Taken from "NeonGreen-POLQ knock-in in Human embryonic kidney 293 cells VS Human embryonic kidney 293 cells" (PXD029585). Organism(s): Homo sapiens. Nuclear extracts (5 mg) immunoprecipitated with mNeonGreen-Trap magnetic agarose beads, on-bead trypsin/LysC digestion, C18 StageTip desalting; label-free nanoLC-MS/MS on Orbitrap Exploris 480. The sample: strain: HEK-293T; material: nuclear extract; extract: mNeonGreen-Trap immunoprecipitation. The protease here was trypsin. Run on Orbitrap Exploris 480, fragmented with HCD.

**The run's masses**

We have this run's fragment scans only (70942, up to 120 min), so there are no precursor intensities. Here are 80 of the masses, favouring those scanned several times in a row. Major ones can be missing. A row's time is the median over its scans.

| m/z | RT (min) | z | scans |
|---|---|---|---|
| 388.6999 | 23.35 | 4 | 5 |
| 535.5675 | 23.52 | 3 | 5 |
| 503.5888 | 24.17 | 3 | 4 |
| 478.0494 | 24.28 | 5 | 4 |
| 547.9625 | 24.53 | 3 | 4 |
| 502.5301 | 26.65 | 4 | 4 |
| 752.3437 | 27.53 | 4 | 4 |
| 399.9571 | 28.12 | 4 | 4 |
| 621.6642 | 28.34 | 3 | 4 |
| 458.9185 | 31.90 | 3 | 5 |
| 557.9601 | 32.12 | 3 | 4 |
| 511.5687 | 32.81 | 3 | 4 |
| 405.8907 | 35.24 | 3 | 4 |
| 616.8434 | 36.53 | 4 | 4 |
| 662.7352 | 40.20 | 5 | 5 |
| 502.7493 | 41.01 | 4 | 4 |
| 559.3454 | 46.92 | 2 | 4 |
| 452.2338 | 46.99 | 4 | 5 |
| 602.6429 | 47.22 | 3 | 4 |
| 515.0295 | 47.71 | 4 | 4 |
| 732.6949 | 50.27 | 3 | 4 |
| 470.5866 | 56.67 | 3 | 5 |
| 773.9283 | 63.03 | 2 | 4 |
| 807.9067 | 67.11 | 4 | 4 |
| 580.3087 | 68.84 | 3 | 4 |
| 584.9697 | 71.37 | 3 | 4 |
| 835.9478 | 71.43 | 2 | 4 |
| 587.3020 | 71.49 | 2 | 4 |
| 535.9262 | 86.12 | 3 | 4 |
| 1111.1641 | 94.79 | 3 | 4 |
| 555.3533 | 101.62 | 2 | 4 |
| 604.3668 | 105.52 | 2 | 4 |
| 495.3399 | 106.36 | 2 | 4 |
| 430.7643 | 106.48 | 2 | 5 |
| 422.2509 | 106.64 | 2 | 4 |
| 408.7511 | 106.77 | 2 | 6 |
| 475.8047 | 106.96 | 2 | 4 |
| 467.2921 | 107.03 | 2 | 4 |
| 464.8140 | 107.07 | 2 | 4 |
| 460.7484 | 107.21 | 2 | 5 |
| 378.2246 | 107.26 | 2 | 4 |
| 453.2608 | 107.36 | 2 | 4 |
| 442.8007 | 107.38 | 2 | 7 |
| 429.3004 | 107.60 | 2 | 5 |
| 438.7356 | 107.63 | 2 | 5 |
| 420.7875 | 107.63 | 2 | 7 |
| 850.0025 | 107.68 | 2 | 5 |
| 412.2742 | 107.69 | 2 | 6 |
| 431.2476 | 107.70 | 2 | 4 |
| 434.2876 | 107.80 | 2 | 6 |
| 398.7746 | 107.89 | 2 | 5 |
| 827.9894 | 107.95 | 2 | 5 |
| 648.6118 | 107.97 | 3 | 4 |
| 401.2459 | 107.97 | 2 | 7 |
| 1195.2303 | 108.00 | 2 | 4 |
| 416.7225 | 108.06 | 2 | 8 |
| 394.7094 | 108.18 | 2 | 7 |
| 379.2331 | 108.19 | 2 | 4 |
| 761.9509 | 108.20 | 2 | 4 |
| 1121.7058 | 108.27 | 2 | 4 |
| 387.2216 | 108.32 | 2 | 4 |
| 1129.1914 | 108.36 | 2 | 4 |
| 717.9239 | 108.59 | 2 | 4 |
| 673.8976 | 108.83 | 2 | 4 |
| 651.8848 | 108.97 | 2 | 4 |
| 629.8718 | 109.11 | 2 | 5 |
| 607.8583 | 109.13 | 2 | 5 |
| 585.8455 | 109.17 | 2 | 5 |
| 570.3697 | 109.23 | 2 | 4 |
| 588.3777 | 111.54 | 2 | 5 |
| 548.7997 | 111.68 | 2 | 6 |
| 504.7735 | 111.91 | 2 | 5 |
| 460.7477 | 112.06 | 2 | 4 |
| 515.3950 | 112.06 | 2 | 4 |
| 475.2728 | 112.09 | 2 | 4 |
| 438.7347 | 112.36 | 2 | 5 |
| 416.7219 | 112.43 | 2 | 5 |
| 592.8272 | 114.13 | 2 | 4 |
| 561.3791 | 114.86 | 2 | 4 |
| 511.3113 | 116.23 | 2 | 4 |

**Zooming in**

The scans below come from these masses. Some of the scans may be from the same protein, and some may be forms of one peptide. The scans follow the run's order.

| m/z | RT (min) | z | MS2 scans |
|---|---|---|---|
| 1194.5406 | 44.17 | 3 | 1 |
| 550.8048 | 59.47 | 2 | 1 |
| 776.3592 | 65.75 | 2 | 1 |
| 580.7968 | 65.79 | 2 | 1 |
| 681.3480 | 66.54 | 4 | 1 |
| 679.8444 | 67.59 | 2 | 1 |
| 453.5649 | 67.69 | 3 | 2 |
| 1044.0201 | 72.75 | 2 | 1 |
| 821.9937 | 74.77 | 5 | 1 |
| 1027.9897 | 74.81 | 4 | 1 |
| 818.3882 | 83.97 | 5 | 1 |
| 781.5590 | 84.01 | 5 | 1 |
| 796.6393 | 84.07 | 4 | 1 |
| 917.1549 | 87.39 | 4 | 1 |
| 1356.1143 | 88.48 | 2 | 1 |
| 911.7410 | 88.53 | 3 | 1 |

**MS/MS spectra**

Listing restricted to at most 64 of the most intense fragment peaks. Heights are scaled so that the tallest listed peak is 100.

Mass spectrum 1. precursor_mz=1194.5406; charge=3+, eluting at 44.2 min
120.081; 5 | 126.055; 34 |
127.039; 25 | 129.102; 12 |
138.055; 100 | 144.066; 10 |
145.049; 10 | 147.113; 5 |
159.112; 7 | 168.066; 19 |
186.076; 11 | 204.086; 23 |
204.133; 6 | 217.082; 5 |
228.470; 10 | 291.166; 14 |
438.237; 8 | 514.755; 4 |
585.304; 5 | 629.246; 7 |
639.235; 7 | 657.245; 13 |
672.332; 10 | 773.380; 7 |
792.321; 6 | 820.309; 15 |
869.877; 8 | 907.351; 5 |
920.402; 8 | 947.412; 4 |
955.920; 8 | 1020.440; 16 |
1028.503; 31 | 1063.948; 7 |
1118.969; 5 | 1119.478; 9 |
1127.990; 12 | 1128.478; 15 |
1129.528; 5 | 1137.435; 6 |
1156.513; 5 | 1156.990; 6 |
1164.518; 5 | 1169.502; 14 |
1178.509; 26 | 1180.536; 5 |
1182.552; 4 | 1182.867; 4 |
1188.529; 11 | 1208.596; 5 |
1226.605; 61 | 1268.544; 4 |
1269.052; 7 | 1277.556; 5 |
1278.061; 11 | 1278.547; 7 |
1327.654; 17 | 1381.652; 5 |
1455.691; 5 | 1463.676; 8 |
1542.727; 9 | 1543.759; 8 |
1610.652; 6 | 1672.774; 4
What each peak is: {"1226.605": "y12", "1028.503": "y10", "1178.509": "b21++", "1327.654": "y13", "1020.440": "b18++", "820.309": "b7", "1169.502": "b21-H2O++", "291.166": "y3", "657.245": "b6", "1127.990": "b20++", "129.102": "y1-H2O", "1278.061": "b23++ M+1", "1188.529": "precursor-H2O+++", "672.332": "y6", "1542.727": "y15", "1119.478": "b20-NH3++", "438.237": "y4", "955.920": "b17++", "920.402": "b16++", "869.877": "b15++", "773.380": "y7", "1269.052": "b23-NH3++", "1063.948": "b19++", "639.235": "b6-H2O", "1137.435": "b10", "792.321": "a7", "204.133": "y2", "1610.652": "b14", "1277.556": "b23++", "1455.691": "y14", "585.304": "y5", "217.082": "b2", "1208.596": "y12-H2O", "907.351": "b8", "120.081": "immonium F", "1381.652": "y26++", "1118.969": "b20-H2O++", "147.113": "y1", "514.755": "y10++", "947.412": "b17-NH3++", "1268.544": "b23-H2O++"}
Top hit: SEESSHYSTEKESEKTAESQTPTPSATSFFSGK (confidence 99%)
Protein: Double-stranded RNA-specific adenosine deaminase (ADAR, P55265)

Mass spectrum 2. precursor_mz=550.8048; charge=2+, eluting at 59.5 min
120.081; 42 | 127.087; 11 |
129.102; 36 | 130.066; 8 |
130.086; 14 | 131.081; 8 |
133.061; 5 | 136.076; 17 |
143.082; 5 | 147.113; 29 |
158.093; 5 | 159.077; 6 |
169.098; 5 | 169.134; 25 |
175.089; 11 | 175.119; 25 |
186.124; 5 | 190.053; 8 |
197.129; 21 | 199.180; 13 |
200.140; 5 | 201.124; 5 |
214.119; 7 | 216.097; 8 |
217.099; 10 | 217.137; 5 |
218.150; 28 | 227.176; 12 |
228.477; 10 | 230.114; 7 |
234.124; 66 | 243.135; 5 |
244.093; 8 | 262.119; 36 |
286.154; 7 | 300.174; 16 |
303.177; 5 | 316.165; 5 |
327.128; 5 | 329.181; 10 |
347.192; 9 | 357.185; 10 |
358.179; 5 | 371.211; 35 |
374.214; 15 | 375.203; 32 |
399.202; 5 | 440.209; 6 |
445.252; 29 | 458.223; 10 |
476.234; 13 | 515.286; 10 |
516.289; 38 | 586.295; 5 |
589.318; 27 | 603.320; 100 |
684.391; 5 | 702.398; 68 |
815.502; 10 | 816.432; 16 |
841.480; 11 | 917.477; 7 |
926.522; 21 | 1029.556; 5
What each peak is: {"702.398": "y6", "129.102": "y1-H2O", "371.211": "a4", "147.113": "y1", "218.150": "y2", "589.318": "y5", "130.086": "y1-NH3", "476.234": "y4", "175.089": "a2", "515.286": "y9++", "329.181": "y3-H2O", "458.223": "y4-H2O", "347.192": "y3", "286.154": "y5-H2O++", "200.140": "y2-H2O", "201.124": "y2-NH3", "399.202": "b4", "684.391": "y6-H2O", "1029.556": "y9"}
Top hit: AMT(-18.01)ILLEEAK (confidence 85%)
Protein: Double-stranded RNA-specific adenosine deaminase (ADAR, P55265)

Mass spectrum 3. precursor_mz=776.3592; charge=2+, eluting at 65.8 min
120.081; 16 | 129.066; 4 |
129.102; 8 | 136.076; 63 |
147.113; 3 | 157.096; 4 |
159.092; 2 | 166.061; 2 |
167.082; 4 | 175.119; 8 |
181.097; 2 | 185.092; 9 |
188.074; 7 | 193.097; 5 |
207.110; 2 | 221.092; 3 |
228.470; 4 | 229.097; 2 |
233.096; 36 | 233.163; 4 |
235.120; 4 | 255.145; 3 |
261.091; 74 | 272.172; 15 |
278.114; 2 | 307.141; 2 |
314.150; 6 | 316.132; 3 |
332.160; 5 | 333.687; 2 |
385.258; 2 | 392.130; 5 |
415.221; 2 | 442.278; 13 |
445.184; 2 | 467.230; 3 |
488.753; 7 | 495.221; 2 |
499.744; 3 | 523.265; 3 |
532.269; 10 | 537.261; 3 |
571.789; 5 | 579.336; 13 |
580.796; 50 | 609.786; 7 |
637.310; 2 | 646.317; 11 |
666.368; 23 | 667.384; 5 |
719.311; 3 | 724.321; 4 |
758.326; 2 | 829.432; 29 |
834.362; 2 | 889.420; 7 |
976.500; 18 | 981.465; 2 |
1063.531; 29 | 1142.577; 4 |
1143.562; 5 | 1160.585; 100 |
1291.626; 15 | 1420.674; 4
What each peak is: {"1160.585": "y10", "261.091": "b2", "136.076": "immonium Y", "580.796": "y10++", "233.096": "a2", "829.432": "y7", "1063.531": "y9", "666.368": "y6", "976.500": "y8", "120.081": "immonium F", "1291.626": "y11", "272.172": "y2", "442.278": "y4", "579.336": "y5", "646.317": "y11++", "532.269": "y9++", "185.092": "internal PS", "175.119": "y1", "488.753": "y8++", "314.150": "internal PSF-H2O", "332.160": "internal PSF", "392.130": "b3", "1143.562": "y10-NH3", "571.789": "y10-H2O++", "1420.674": "y12", "157.096": "internal PS-CO", "1142.577": "y10-H2O", "167.082": "internal PS-H2O", "719.311": "internal PSFYSH", "255.145": "y2-NH3", "523.265": "y9-H2O++", "316.132": "internal MPS", "385.258": "y3", "415.221": "y7++", "445.184": "internal YSHG", "637.310": "y11-H2O++", "333.687": "y6++", "495.221": "internal PSFY"}
Top hit: MEMPSFYSHGLPR (confidence 99%)
Protein: Double-stranded RNA-specific adenosine deaminase (ADAR, P55265)

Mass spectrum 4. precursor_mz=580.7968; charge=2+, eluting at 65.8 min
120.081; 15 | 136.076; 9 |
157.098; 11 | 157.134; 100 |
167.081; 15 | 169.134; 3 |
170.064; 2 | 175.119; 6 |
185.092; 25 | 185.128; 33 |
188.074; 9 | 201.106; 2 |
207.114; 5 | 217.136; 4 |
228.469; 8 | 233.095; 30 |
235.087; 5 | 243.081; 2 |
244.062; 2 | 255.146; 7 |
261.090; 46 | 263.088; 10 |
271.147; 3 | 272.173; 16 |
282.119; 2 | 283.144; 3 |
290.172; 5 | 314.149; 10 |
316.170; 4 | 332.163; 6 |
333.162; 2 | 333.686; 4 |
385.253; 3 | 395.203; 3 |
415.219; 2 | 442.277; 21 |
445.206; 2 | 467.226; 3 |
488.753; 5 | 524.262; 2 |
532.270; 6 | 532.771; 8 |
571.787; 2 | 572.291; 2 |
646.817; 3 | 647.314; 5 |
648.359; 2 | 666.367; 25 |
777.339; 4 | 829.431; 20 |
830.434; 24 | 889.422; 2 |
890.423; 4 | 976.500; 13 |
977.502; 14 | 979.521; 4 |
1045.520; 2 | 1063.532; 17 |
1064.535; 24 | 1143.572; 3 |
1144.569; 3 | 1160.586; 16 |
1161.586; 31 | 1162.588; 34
Compared with scan 3, this peptide measures about 391.12 Da lighter. The peaks in common include scan 3's y6, y6++, y7, y7++, y8, y8++, y9 and y9++.
What each peak is: {"666.367": "y6", "185.092": "b2", "442.277": "y4", "829.431": "y7", "1063.532": "y9", "1160.586": "precursor", "272.173": "y2", "120.081": "immonium F", "167.081": "b2-H2O", "977.502": "y8 M+1", "976.500": "y8", "157.098": "a2", "314.149": "b3-H2O", "136.076": "immonium Y", "255.146": "y2-NH3", "332.163": "b3", "175.119": "y1", "532.270": "y9++", "488.753": "y8++", "290.172": "y5++", "333.686": "y6++", "385.253": "y3", "395.203": "internal SHGL", "415.219": "y7++", "572.291": "precursor-H2O++ M+1", "1045.520": "y9-H2O", "282.119": "internal SHG", "889.422": "b8", "648.359": "y6-H2O", "571.787": "precursor-H2O++"}
Top hit: PSFYSHGLPR (confidence 99%)
Protein: Double-stranded RNA-specific adenosine deaminase (ADAR, P55265)

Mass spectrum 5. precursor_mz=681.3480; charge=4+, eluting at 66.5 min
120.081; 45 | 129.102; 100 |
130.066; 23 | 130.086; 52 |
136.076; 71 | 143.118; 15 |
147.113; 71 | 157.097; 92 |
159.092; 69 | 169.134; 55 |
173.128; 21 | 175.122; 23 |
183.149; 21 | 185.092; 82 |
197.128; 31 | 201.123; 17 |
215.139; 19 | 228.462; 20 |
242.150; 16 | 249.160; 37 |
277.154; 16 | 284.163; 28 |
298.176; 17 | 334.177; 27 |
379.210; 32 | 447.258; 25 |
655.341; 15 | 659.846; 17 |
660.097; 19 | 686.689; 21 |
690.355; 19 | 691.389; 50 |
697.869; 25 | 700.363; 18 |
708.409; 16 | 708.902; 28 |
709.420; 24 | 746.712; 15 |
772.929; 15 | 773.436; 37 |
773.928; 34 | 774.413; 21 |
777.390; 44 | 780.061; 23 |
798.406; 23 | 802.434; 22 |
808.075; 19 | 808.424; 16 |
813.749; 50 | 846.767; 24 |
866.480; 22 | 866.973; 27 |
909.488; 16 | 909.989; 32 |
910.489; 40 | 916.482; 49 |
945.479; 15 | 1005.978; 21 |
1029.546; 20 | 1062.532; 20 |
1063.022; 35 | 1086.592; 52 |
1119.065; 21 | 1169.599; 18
What each peak is: {"129.102": "y1-H2O", "157.097": "a2", "185.092": "b2", "147.113": "y1", "130.086": "y1-NH3", "813.749": "y21+++", "120.081": "immonium F", "284.163": "b3", "846.767": "y22+++", "780.061": "y20+++", "1005.978": "y17++", "1119.065": "y19++", "1062.532": "y18++", "1169.599": "y20++", "298.176": "y7+++"}
Top hit: SPVTTLLECM(+15.99)HKLGNSCEFRLLSK (confidence 90%)
Protein: Double-stranded RNA-specific adenosine deaminase (ADAR, P55265)
Probable co-eluting peptide: YLGINSDGLVVGR (2+), giving b2 277.154, b3 334.177, b4 447.258, y9 916.482, y11 1086.592

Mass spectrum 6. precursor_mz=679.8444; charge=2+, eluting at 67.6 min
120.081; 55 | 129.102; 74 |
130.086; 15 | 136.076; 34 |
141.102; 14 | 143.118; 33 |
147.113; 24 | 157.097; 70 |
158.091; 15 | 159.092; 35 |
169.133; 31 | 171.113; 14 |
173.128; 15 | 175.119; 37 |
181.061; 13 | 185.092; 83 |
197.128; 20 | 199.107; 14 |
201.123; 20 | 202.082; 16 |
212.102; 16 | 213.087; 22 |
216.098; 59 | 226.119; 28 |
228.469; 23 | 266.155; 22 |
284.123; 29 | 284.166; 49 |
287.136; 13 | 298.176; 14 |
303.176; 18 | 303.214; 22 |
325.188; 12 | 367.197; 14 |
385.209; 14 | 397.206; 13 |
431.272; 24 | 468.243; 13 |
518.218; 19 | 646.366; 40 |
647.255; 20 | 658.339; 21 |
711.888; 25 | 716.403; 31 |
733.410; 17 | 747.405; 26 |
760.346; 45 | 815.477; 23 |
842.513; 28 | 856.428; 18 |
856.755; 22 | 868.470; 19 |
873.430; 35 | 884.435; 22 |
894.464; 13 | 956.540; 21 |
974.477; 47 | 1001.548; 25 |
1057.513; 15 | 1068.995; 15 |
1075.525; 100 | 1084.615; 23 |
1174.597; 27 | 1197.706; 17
Against scan 5, the neutral mass is about 1363.69 Da lighter. Recurring here: scan 5's b2, b3 and y1.
What each peak is: {"1075.525": "b10", "185.092": "b2", "129.102": "y1-H2O", "157.097": "a2", "284.166": "b3", "974.477": "y8", "760.346": "y6", "873.430": "y7", "1174.597": "y10", "147.113": "y1", "266.155": "b3-H2O", "647.255": "y5", "518.218": "y4", "130.086": "y1-NH3", "1057.513": "b10-H2O", "367.197": "b4-H2O", "385.209": "b4", "298.176": "internal PVT", "468.243": "b5-H2O"}
Top hit: SPVTTLLECMHK (confidence 99%)
Protein: Double-stranded RNA-specific adenosine deaminase (ADAR, P55265)

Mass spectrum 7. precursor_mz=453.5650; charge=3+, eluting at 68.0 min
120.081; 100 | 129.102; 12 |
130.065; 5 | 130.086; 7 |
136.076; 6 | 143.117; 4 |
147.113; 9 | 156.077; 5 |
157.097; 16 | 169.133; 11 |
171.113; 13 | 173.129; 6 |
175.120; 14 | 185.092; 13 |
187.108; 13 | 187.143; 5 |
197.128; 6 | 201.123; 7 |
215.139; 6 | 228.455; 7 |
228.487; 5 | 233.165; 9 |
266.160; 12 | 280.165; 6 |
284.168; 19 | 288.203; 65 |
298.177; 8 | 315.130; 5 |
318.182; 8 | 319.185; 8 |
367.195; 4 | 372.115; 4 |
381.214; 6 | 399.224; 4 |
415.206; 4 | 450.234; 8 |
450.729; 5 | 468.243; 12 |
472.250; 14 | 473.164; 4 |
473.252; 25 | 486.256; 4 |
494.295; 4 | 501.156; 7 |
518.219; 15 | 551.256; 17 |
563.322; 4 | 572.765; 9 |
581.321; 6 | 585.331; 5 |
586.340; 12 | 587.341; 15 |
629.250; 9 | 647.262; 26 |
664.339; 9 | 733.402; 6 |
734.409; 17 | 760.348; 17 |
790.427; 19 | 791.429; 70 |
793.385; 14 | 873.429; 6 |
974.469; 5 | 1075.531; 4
Same neutral mass as scan 6, at another charge and at about the same time. Recurring here: scan 6's b2, b10, y1, y4, y5, y6, y7 and y8.
What each peak is: {"647.262": "y5", "284.168": "y2", "760.348": "y6", "157.097": "a2", "518.219": "y4", "185.092": "b2", "129.102": "y1-H2O", "266.160": "y2-H2O", "468.243": "b5-H2O", "629.250": "y5-H2O", "147.113": "y1", "298.177": "internal PVT", "501.156": "internal ECMH", "130.086": "y1-NH3", "873.429": "y7", "280.165": "internal PVT-H2O", "581.321": "b6-H2O", "315.130": "y5-H2O++", "974.469": "y8", "367.195": "b4-H2O", "372.115": "internal CMH", "415.206": "y3", "486.256": "b5", "399.224": "internal PVTT", "1075.531": "b10"}
Top hit: SPVTTLLECMHK (confidence 99%)
Protein: Double-stranded RNA-specific adenosine deaminase (ADAR, P55265)

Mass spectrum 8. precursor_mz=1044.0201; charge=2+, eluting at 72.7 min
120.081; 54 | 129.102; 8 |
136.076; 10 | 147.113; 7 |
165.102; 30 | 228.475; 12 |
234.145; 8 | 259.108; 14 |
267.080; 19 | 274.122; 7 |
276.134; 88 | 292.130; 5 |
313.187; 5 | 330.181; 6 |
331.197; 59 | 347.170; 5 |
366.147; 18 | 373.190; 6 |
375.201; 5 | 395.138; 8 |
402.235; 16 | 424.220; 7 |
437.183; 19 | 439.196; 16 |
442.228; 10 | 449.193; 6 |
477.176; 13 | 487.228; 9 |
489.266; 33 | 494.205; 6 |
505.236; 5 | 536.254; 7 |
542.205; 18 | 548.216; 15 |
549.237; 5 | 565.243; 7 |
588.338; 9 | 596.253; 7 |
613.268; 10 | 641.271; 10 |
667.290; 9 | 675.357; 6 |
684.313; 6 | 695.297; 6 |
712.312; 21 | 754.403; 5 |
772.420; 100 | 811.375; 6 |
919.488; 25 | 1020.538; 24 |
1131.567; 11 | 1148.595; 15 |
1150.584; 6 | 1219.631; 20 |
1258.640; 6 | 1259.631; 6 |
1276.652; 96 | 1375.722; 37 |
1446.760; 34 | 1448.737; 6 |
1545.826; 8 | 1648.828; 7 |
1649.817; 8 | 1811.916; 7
What each peak is: {"772.420": "y8", "1276.652": "y13", "276.134": "b2", "331.197": "y3", "120.081": "immonium F", "1375.722": "y14", "1446.760": "y15", "489.266": "y5", "919.488": "y9", "1020.538": "y10", "712.312": "b6", "1219.631": "y12", "437.183": "internal YCVA", "267.080": "internal YC", "366.147": "internal YCV", "542.205": "b4", "439.196": "b3", "402.235": "y4", "1148.595": "y11", "259.108": "b2-NH3", "1131.567": "y11-NH3", "641.271": "b5", "442.228": "internal PSVSA", "136.076": "immonium Y", "588.338": "y6", "395.138": "internal QYC", "1545.826": "y16", "129.102": "y1-H2O", "234.145": "y2", "147.113": "y1", "1648.828": "y17", "274.122": "internal CVA", "1259.631": "y13-NH3", "684.313": "a6", "811.375": "b7", "1258.640": "y13-H2O", "373.190": "internal CVAV", "494.205": "internal QYCV", "292.130": "internal QY", "754.403": "y8-H2O", "313.187": "y3-H2O"}
Top hit: FQYCVAVGAQTFPSVSAPSK (confidence 99%)
Protein: Double-stranded RNA-specific adenosine deaminase (ADAR, P55265)

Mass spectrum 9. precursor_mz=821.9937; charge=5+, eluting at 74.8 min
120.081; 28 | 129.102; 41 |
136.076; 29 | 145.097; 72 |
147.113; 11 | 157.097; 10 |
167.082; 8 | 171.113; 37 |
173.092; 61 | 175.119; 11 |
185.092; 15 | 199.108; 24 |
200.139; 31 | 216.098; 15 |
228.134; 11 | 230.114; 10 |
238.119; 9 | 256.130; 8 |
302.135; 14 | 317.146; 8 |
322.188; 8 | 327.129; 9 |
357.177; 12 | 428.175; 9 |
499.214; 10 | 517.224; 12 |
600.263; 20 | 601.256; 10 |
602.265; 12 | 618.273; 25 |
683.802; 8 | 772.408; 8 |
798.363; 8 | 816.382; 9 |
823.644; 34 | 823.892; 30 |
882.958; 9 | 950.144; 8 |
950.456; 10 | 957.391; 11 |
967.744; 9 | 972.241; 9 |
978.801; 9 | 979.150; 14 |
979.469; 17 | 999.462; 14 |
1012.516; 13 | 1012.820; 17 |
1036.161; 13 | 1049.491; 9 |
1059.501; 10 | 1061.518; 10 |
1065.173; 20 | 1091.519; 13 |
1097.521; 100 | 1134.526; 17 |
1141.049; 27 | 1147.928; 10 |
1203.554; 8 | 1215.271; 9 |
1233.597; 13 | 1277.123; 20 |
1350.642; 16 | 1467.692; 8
What each peak is: {"1097.521": "y19++", "145.097": "a2", "173.092": "b2", "171.113": "internal LG", "120.081": "immonium F", "1141.049": "y20++", "618.273": "b6", "199.108": "internal TP", "1277.123": "y23++", "600.263": "b6-H2O", "1065.173": "y29+++", "1350.642": "y24++", "185.092": "internal PS", "216.098": "internal SQ", "302.135": "b3", "999.462": "y17++", "1036.161": "y28+++", "1233.597": "y22++", "357.177": "internal TPSA", "517.224": "b5", "175.119": "y1", "499.214": "b5-H2O", "230.114": "internal QT", "157.097": "internal PS-CO", "816.382": "b8", "238.119": "internal PSA-H2O", "978.801": "y26+++", "317.146": "internal SQT", "798.363": "b8-H2O", "256.130": "internal PSA", "1467.692": "y26++", "322.188": "y2", "167.082": "internal PS-H2O"}
Top hit: TAESQTPTPSATSFFSGKSPVTTLLECM(+15.99)HKLGNSCEFR (confidence 90%)
Protein: Double-stranded RNA-specific adenosine deaminase (ADAR, P55265)

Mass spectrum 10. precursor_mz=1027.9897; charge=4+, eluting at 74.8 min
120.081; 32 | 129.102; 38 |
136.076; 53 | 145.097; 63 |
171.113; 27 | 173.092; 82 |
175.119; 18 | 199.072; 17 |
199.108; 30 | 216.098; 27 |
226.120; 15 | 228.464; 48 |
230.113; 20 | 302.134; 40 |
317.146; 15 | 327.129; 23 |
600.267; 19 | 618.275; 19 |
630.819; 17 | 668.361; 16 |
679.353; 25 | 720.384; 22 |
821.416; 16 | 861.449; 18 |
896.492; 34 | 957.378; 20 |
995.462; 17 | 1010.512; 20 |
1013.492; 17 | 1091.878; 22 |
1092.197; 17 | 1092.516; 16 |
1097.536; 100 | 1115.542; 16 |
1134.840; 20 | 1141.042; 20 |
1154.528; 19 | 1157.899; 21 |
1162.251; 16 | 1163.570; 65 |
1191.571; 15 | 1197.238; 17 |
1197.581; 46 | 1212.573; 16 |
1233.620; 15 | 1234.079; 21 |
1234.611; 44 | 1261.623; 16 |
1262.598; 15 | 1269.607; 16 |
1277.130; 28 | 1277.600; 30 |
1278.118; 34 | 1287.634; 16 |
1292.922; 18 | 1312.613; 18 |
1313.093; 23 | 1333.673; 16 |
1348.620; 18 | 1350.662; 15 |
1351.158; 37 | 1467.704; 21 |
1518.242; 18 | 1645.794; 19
What each peak is: {"1097.536": "y19++", "173.092": "b2", "1163.570": "y32+++", "145.097": "a2", "1197.581": "y33+++ M+1", "302.134": "b3", "1351.158": "y24++ M+1", "120.081": "immonium F", "1277.130": "y23++", "1467.704": "y26++", "1141.042": "y20++", "1645.794": "y30++", "618.275": "b6", "1154.528": "b12-H2O", "600.267": "b6-H2O", "1518.242": "y27++", "175.119": "y1", "1197.238": "y33+++", "1333.673": "b26++", "226.120": "y3++", "1233.620": "y22++", "317.146": "internal SQT", "1350.662": "y24++"}
Top hit: TAESQTPTPSATSFFSGKSPVTTLLECM(+15.99)HKLGNSCEFR as its M+3 isotope (confidence 90%)
Protein: Double-stranded RNA-specific adenosine deaminase (ADAR, P55265)

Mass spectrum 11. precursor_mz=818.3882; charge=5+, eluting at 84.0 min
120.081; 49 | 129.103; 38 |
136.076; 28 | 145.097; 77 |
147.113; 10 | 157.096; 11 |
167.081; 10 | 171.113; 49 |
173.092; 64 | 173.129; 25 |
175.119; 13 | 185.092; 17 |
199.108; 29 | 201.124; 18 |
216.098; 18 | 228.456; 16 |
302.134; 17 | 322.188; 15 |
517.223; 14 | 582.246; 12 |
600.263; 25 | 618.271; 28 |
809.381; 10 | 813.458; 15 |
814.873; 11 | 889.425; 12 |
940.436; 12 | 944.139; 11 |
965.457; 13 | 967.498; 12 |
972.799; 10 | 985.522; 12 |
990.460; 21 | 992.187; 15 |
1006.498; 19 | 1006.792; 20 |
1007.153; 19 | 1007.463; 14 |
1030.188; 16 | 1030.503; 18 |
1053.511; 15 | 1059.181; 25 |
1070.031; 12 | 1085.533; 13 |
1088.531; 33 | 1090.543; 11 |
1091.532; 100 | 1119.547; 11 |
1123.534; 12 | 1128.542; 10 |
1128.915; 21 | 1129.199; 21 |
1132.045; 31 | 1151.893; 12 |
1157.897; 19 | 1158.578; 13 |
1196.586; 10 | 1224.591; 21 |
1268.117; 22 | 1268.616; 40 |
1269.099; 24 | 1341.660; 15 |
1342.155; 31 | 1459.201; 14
What each peak is: {"1091.532": "y30+++", "145.097": "a2", "173.092": "b2", "171.113": "internal LG", "120.081": "immonium F", "1268.616": "y23++ M+1", "1088.531": "y19++", "1342.155": "y24++ M+1", "1132.045": "y20++", "199.108": "internal TP", "618.271": "b6", "173.129": "internal VT-CO", "1059.181": "y29+++", "600.263": "b6-H2O", "1268.117": "y23++", "1224.591": "y22++", "990.460": "y17++", "1006.498": "y27+++", "201.124": "internal VT", "216.098": "internal SQ", "302.134": "b3", "185.092": "internal PS", "322.188": "y2", "1053.511": "y9", "1341.660": "y24++", "517.223": "b5", "175.119": "y1", "889.425": "y15++", "1123.534": "y20-NH3++", "157.096": "internal PS-CO", "972.799": "y26+++", "167.081": "internal PS-H2O"}
Top hit: TAESQTPTPSATSFFSGKSPVTTLLE(-18.01)CM(+15.99)HKLGNSCEFR (confidence 20%); TAESQTPTPSATSFFSGKSPVT(-18.01)TLLECM(+15.99)HKLGNSCEFR (confidence 5%); TAESQTPTPSATSFFSGKSPVTT(-18.01)LLECM(+15.99)HKLGNSCEFR (confidence 5%)
Same sequence; the site is what is uncertain.
Protein: Double-stranded RNA-specific adenosine deaminase (ADAR, P55265), if the peptide is right

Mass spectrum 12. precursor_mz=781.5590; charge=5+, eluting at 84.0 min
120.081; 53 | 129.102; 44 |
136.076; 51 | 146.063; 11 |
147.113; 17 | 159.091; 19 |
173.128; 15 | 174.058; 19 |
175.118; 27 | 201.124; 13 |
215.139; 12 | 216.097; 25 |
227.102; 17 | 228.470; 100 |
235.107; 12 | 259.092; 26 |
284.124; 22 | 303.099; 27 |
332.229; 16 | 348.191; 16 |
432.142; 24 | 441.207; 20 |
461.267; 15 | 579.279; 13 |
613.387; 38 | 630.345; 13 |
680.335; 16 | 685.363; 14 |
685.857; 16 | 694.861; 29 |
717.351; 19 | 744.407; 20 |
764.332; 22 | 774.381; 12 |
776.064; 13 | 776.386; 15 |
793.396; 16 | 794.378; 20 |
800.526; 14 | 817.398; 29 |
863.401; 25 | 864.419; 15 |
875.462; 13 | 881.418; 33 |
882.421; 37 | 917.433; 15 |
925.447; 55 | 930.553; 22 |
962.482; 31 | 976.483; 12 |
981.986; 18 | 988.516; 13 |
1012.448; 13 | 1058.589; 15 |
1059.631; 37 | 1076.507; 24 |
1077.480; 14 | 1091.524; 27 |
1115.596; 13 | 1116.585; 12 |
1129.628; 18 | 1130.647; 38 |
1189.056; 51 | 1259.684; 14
What each peak is: {"925.447": "y16++", "1189.056": "y21++", "613.387": "y5", "882.421": "b9 M+1", "881.418": "b9", "962.482": "y8", "817.398": "y14++", "1091.524": "y9", "175.118": "y1", "863.401": "b9-H2O", "284.124": "internal PEG", "764.332": "b15++", "441.207": "b9++", "744.407": "y6", "794.378": "b8", "717.351": "y12++", "981.986": "y17++", "680.335": "b7", "875.462": "y7", "579.279": "b6", "1012.448": "b10"}
Top hit: ALHGEATNSMASDNQPEGMISESLDNLESMMPNKVR (confidence 90%)
Protein: Double-stranded RNA-specific adenosine deaminase (ADAR, P55265)

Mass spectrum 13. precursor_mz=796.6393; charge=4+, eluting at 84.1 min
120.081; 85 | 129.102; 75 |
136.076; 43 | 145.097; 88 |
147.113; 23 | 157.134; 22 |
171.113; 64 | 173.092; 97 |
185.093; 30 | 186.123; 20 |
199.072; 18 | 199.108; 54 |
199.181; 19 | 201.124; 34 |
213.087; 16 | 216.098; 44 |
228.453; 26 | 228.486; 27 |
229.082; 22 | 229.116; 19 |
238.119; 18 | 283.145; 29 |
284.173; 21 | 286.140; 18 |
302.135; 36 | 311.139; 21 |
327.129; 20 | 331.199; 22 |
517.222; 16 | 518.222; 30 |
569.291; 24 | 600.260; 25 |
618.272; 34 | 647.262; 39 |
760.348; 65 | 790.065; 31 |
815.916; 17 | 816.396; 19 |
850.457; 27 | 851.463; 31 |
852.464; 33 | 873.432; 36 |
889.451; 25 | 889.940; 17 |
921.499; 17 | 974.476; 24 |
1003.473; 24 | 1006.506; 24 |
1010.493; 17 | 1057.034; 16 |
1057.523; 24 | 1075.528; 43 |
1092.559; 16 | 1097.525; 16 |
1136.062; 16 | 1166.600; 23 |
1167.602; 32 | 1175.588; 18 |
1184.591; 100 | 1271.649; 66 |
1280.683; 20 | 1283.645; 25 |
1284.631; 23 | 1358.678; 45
Relative to scan 6, the neutral mass is about 1824.85 Da heavier. The peaks in common include that scan's y1, y4, y5, y6, y7 and y8.
What each peak is: {"1184.591": "y22++", "173.092": "b2", "145.097": "a2", "120.081": "immonium F", "129.102": "y1-H2O", "1271.649": "y11", "760.348": "y6", "171.113": "internal TP-CO", "199.108": "internal TP", "1358.678": "y12", "216.098": "internal SQ", "1075.528": "y9", "647.262": "y5", "302.135": "b3", "873.432": "y7", "201.124": "internal VT", "618.272": "b6", "790.065": "y22+++", "518.222": "y4", "185.093": "internal PS", "889.451": "y16++", "1283.645": "y24++", "600.260": "b6-H2O", "1006.506": "y18++", "974.476": "y8", "1057.523": "y9-H2O", "147.113": "y1", "284.173": "y2", "186.123": "internal GK", "286.140": "internal TPS", "1175.588": "y22-H2O++", "815.916": "y15++", "1057.034": "y19++", "517.222": "b5", "1136.062": "y21++", "1092.559": "y20++"}
Top hit: TAESQTPTPSATSFFSGKSPVTTLLECMHK (confidence 99%)
Protein: Double-stranded RNA-specific adenosine deaminase (ADAR, P55265)

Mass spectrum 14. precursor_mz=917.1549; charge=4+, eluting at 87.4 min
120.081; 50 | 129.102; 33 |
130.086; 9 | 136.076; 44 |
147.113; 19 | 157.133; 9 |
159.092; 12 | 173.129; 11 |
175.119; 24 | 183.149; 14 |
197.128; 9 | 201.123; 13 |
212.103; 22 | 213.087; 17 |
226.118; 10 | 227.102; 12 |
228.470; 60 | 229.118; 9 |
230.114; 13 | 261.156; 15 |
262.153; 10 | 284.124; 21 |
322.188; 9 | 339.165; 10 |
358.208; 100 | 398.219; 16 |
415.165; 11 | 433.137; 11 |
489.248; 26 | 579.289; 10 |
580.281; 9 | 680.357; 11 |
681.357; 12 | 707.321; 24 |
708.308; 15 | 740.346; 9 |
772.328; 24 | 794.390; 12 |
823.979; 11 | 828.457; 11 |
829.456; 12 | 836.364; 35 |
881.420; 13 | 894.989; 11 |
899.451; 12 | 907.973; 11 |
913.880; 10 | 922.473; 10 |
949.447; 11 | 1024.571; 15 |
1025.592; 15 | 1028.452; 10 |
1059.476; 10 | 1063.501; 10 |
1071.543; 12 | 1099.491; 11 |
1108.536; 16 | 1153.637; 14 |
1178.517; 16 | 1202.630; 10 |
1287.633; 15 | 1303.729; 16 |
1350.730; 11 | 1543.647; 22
What each peak is: {"358.208": "y3", "836.364": "y7", "129.102": "y1-H2O", "489.248": "y4", "707.321": "y6", "772.328": "b15++", "1543.647": "b15", "284.124": "internal PEG", "147.113": "y1", "1178.517": "y10", "261.156": "y2", "881.420": "b9", "949.447": "y8", "415.165": "internal PEGM", "1099.491": "b11", "1028.452": "b10", "1063.501": "y9", "579.289": "b6", "913.880": "b18++", "157.133": "a2", "130.086": "y1-NH3", "322.188": "b3"}
Top hit: ALHGEATNSM(+15.99)ASDNQPEGMISESLDNLESMMPNK as its M+1 isotope (confidence 99%)
Protein: Double-stranded RNA-specific adenosine deaminase (ADAR, P55265)

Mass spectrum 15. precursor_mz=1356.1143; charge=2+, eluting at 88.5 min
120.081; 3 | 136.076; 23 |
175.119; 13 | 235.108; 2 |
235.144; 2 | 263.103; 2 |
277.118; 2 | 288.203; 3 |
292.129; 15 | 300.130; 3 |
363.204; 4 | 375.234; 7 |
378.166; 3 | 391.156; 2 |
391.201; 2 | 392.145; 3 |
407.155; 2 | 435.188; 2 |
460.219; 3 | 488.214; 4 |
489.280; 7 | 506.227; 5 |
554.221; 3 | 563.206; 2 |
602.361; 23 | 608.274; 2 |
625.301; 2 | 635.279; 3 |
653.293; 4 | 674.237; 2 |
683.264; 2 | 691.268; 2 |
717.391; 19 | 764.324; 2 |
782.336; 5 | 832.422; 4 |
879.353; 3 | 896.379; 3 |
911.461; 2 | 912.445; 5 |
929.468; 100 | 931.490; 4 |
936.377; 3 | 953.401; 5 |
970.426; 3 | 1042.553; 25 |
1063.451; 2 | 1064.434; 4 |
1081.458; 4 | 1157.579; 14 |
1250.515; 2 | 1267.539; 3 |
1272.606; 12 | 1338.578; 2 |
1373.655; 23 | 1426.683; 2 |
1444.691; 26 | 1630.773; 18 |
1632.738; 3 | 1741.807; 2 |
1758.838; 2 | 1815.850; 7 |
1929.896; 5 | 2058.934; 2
What each peak is: {"929.468": "y8", "1444.691": "y13", "1042.553": "y9", "136.076": "immonium Y", "602.361": "y5", "1373.655": "y12", "717.391": "y6", "1630.773": "y14", "292.129": "b3", "1157.579": "y10", "175.119": "y1", "1272.606": "y11", "489.280": "y4", "1815.850": "y16", "375.234": "y3", "506.227": "b5", "782.336": "b7", "1929.896": "y17", "912.445": "y8-NH3", "953.401": "b9", "488.214": "b5-H2O", "1064.434": "b10-NH3", "363.204": "a4", "1081.458": "b10", "653.293": "b6", "832.422": "y7", "120.081": "immonium F", "288.203": "y2", "1267.539": "b11", "378.166": "internal YVD", "896.379": "b8", "879.353": "b8-NH3", "635.279": "b6-H2O", "300.130": "internal NGQ", "936.377": "b9-NH3", "392.145": "internal DFE", "277.118": "internal FE", "1338.578": "b12", "1426.683": "y13-H2O", "1250.515": "b11-NH3", "911.461": "y8-H2O", "263.103": "internal DF", "1741.807": "y15-NH3", "435.188": "internal GYVD", "2058.934": "y18", "625.301": "a6", "235.108": "internal DF-CO", "391.201": "b4", "764.324": "b7-H2O", "1758.838": "y15", "1063.451": "b10-H2O"}
Top hit: AGYVDFENGQWATDDIPDDLNSIR (confidence 99%)
Protein: Double-stranded RNA-specific adenosine deaminase (ADAR, P55265)

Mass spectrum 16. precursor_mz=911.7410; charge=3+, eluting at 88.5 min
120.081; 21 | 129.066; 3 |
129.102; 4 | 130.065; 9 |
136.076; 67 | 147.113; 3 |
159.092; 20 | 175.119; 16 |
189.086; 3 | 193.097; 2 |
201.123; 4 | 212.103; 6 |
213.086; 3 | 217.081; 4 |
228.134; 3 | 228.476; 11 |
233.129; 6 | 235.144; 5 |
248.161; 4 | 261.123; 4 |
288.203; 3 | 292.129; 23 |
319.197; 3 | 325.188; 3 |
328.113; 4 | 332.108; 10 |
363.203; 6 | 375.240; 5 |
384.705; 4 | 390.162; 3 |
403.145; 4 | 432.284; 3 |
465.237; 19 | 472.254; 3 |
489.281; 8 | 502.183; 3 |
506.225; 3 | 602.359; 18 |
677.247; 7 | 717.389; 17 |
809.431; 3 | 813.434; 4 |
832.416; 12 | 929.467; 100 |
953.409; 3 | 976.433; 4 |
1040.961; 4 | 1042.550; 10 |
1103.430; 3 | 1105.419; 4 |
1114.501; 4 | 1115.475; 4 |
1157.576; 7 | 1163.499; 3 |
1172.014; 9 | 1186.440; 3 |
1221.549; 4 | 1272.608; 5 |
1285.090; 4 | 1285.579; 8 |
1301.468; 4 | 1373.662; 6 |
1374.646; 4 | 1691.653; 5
What each peak is: none made
Top hit: no confident match

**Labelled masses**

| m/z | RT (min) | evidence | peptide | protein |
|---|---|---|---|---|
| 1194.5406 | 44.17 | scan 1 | SEESSHYSTEKESEKTAESQTPTPSATSFFSGK | ADAR |
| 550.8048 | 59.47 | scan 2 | AMT(-18.01)ILLEEAK | ADAR |
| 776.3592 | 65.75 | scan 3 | MEMPSFYSHGLPR | ADAR |
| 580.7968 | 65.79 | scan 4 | PSFYSHGLPR | ADAR |
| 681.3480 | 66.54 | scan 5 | SPVTTLLECM(+15.99)HKLGNSCEFRLLSK | ADAR |
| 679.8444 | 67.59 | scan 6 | SPVTTLLECMHK | ADAR |
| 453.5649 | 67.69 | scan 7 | SPVTTLLECMHK | ADAR |
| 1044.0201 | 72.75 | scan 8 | FQYCVAVGAQTFPSVSAPSK | ADAR |
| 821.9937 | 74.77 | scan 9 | TAESQTPTPSATSFFSGKSPVTTLLECM(+15.99)HKLGNSCEFR | ADAR |
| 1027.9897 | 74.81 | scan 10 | TAESQTPTPSATSFFSGKSPVTTLLECM(+15.99)HKLGNSCEFR as its M+3 isotope | ADAR |
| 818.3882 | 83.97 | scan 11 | TAESQTPTPSATSFFSGKSPVTTLLE(-18.01)CM(+15.99)HKLGNSCEFR (only a guess) | ADAR, if the peptide is right |
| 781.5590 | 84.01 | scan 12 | ALHGEATNSMASDNQPEGMISESLDNLESMMPNKVR | ADAR |
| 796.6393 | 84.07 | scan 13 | TAESQTPTPSATSFFSGKSPVTTLLECMHK | ADAR |
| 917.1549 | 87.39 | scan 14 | ALHGEATNSM(+15.99)ASDNQPEGMISESLDNLESMMPNK as its M+1 isotope | ADAR |
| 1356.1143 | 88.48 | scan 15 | AGYVDFENGQWATDDIPDDLNSIR | ADAR |
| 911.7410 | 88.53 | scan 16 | unknown | - |

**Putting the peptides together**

- Scans 1, 2, 3, 4, 5, 6, 7, 8, 9, 10, 12, 13, 14 and 15: 12 peptides of Double-stranded RNA-specific adenosine deaminase (ADAR, P55265). These scans cover residues 444-467, 477-489, 565-574, 581-637, 646-665 and 679-714 of its 1226 residues. Scan 11 may belong here too.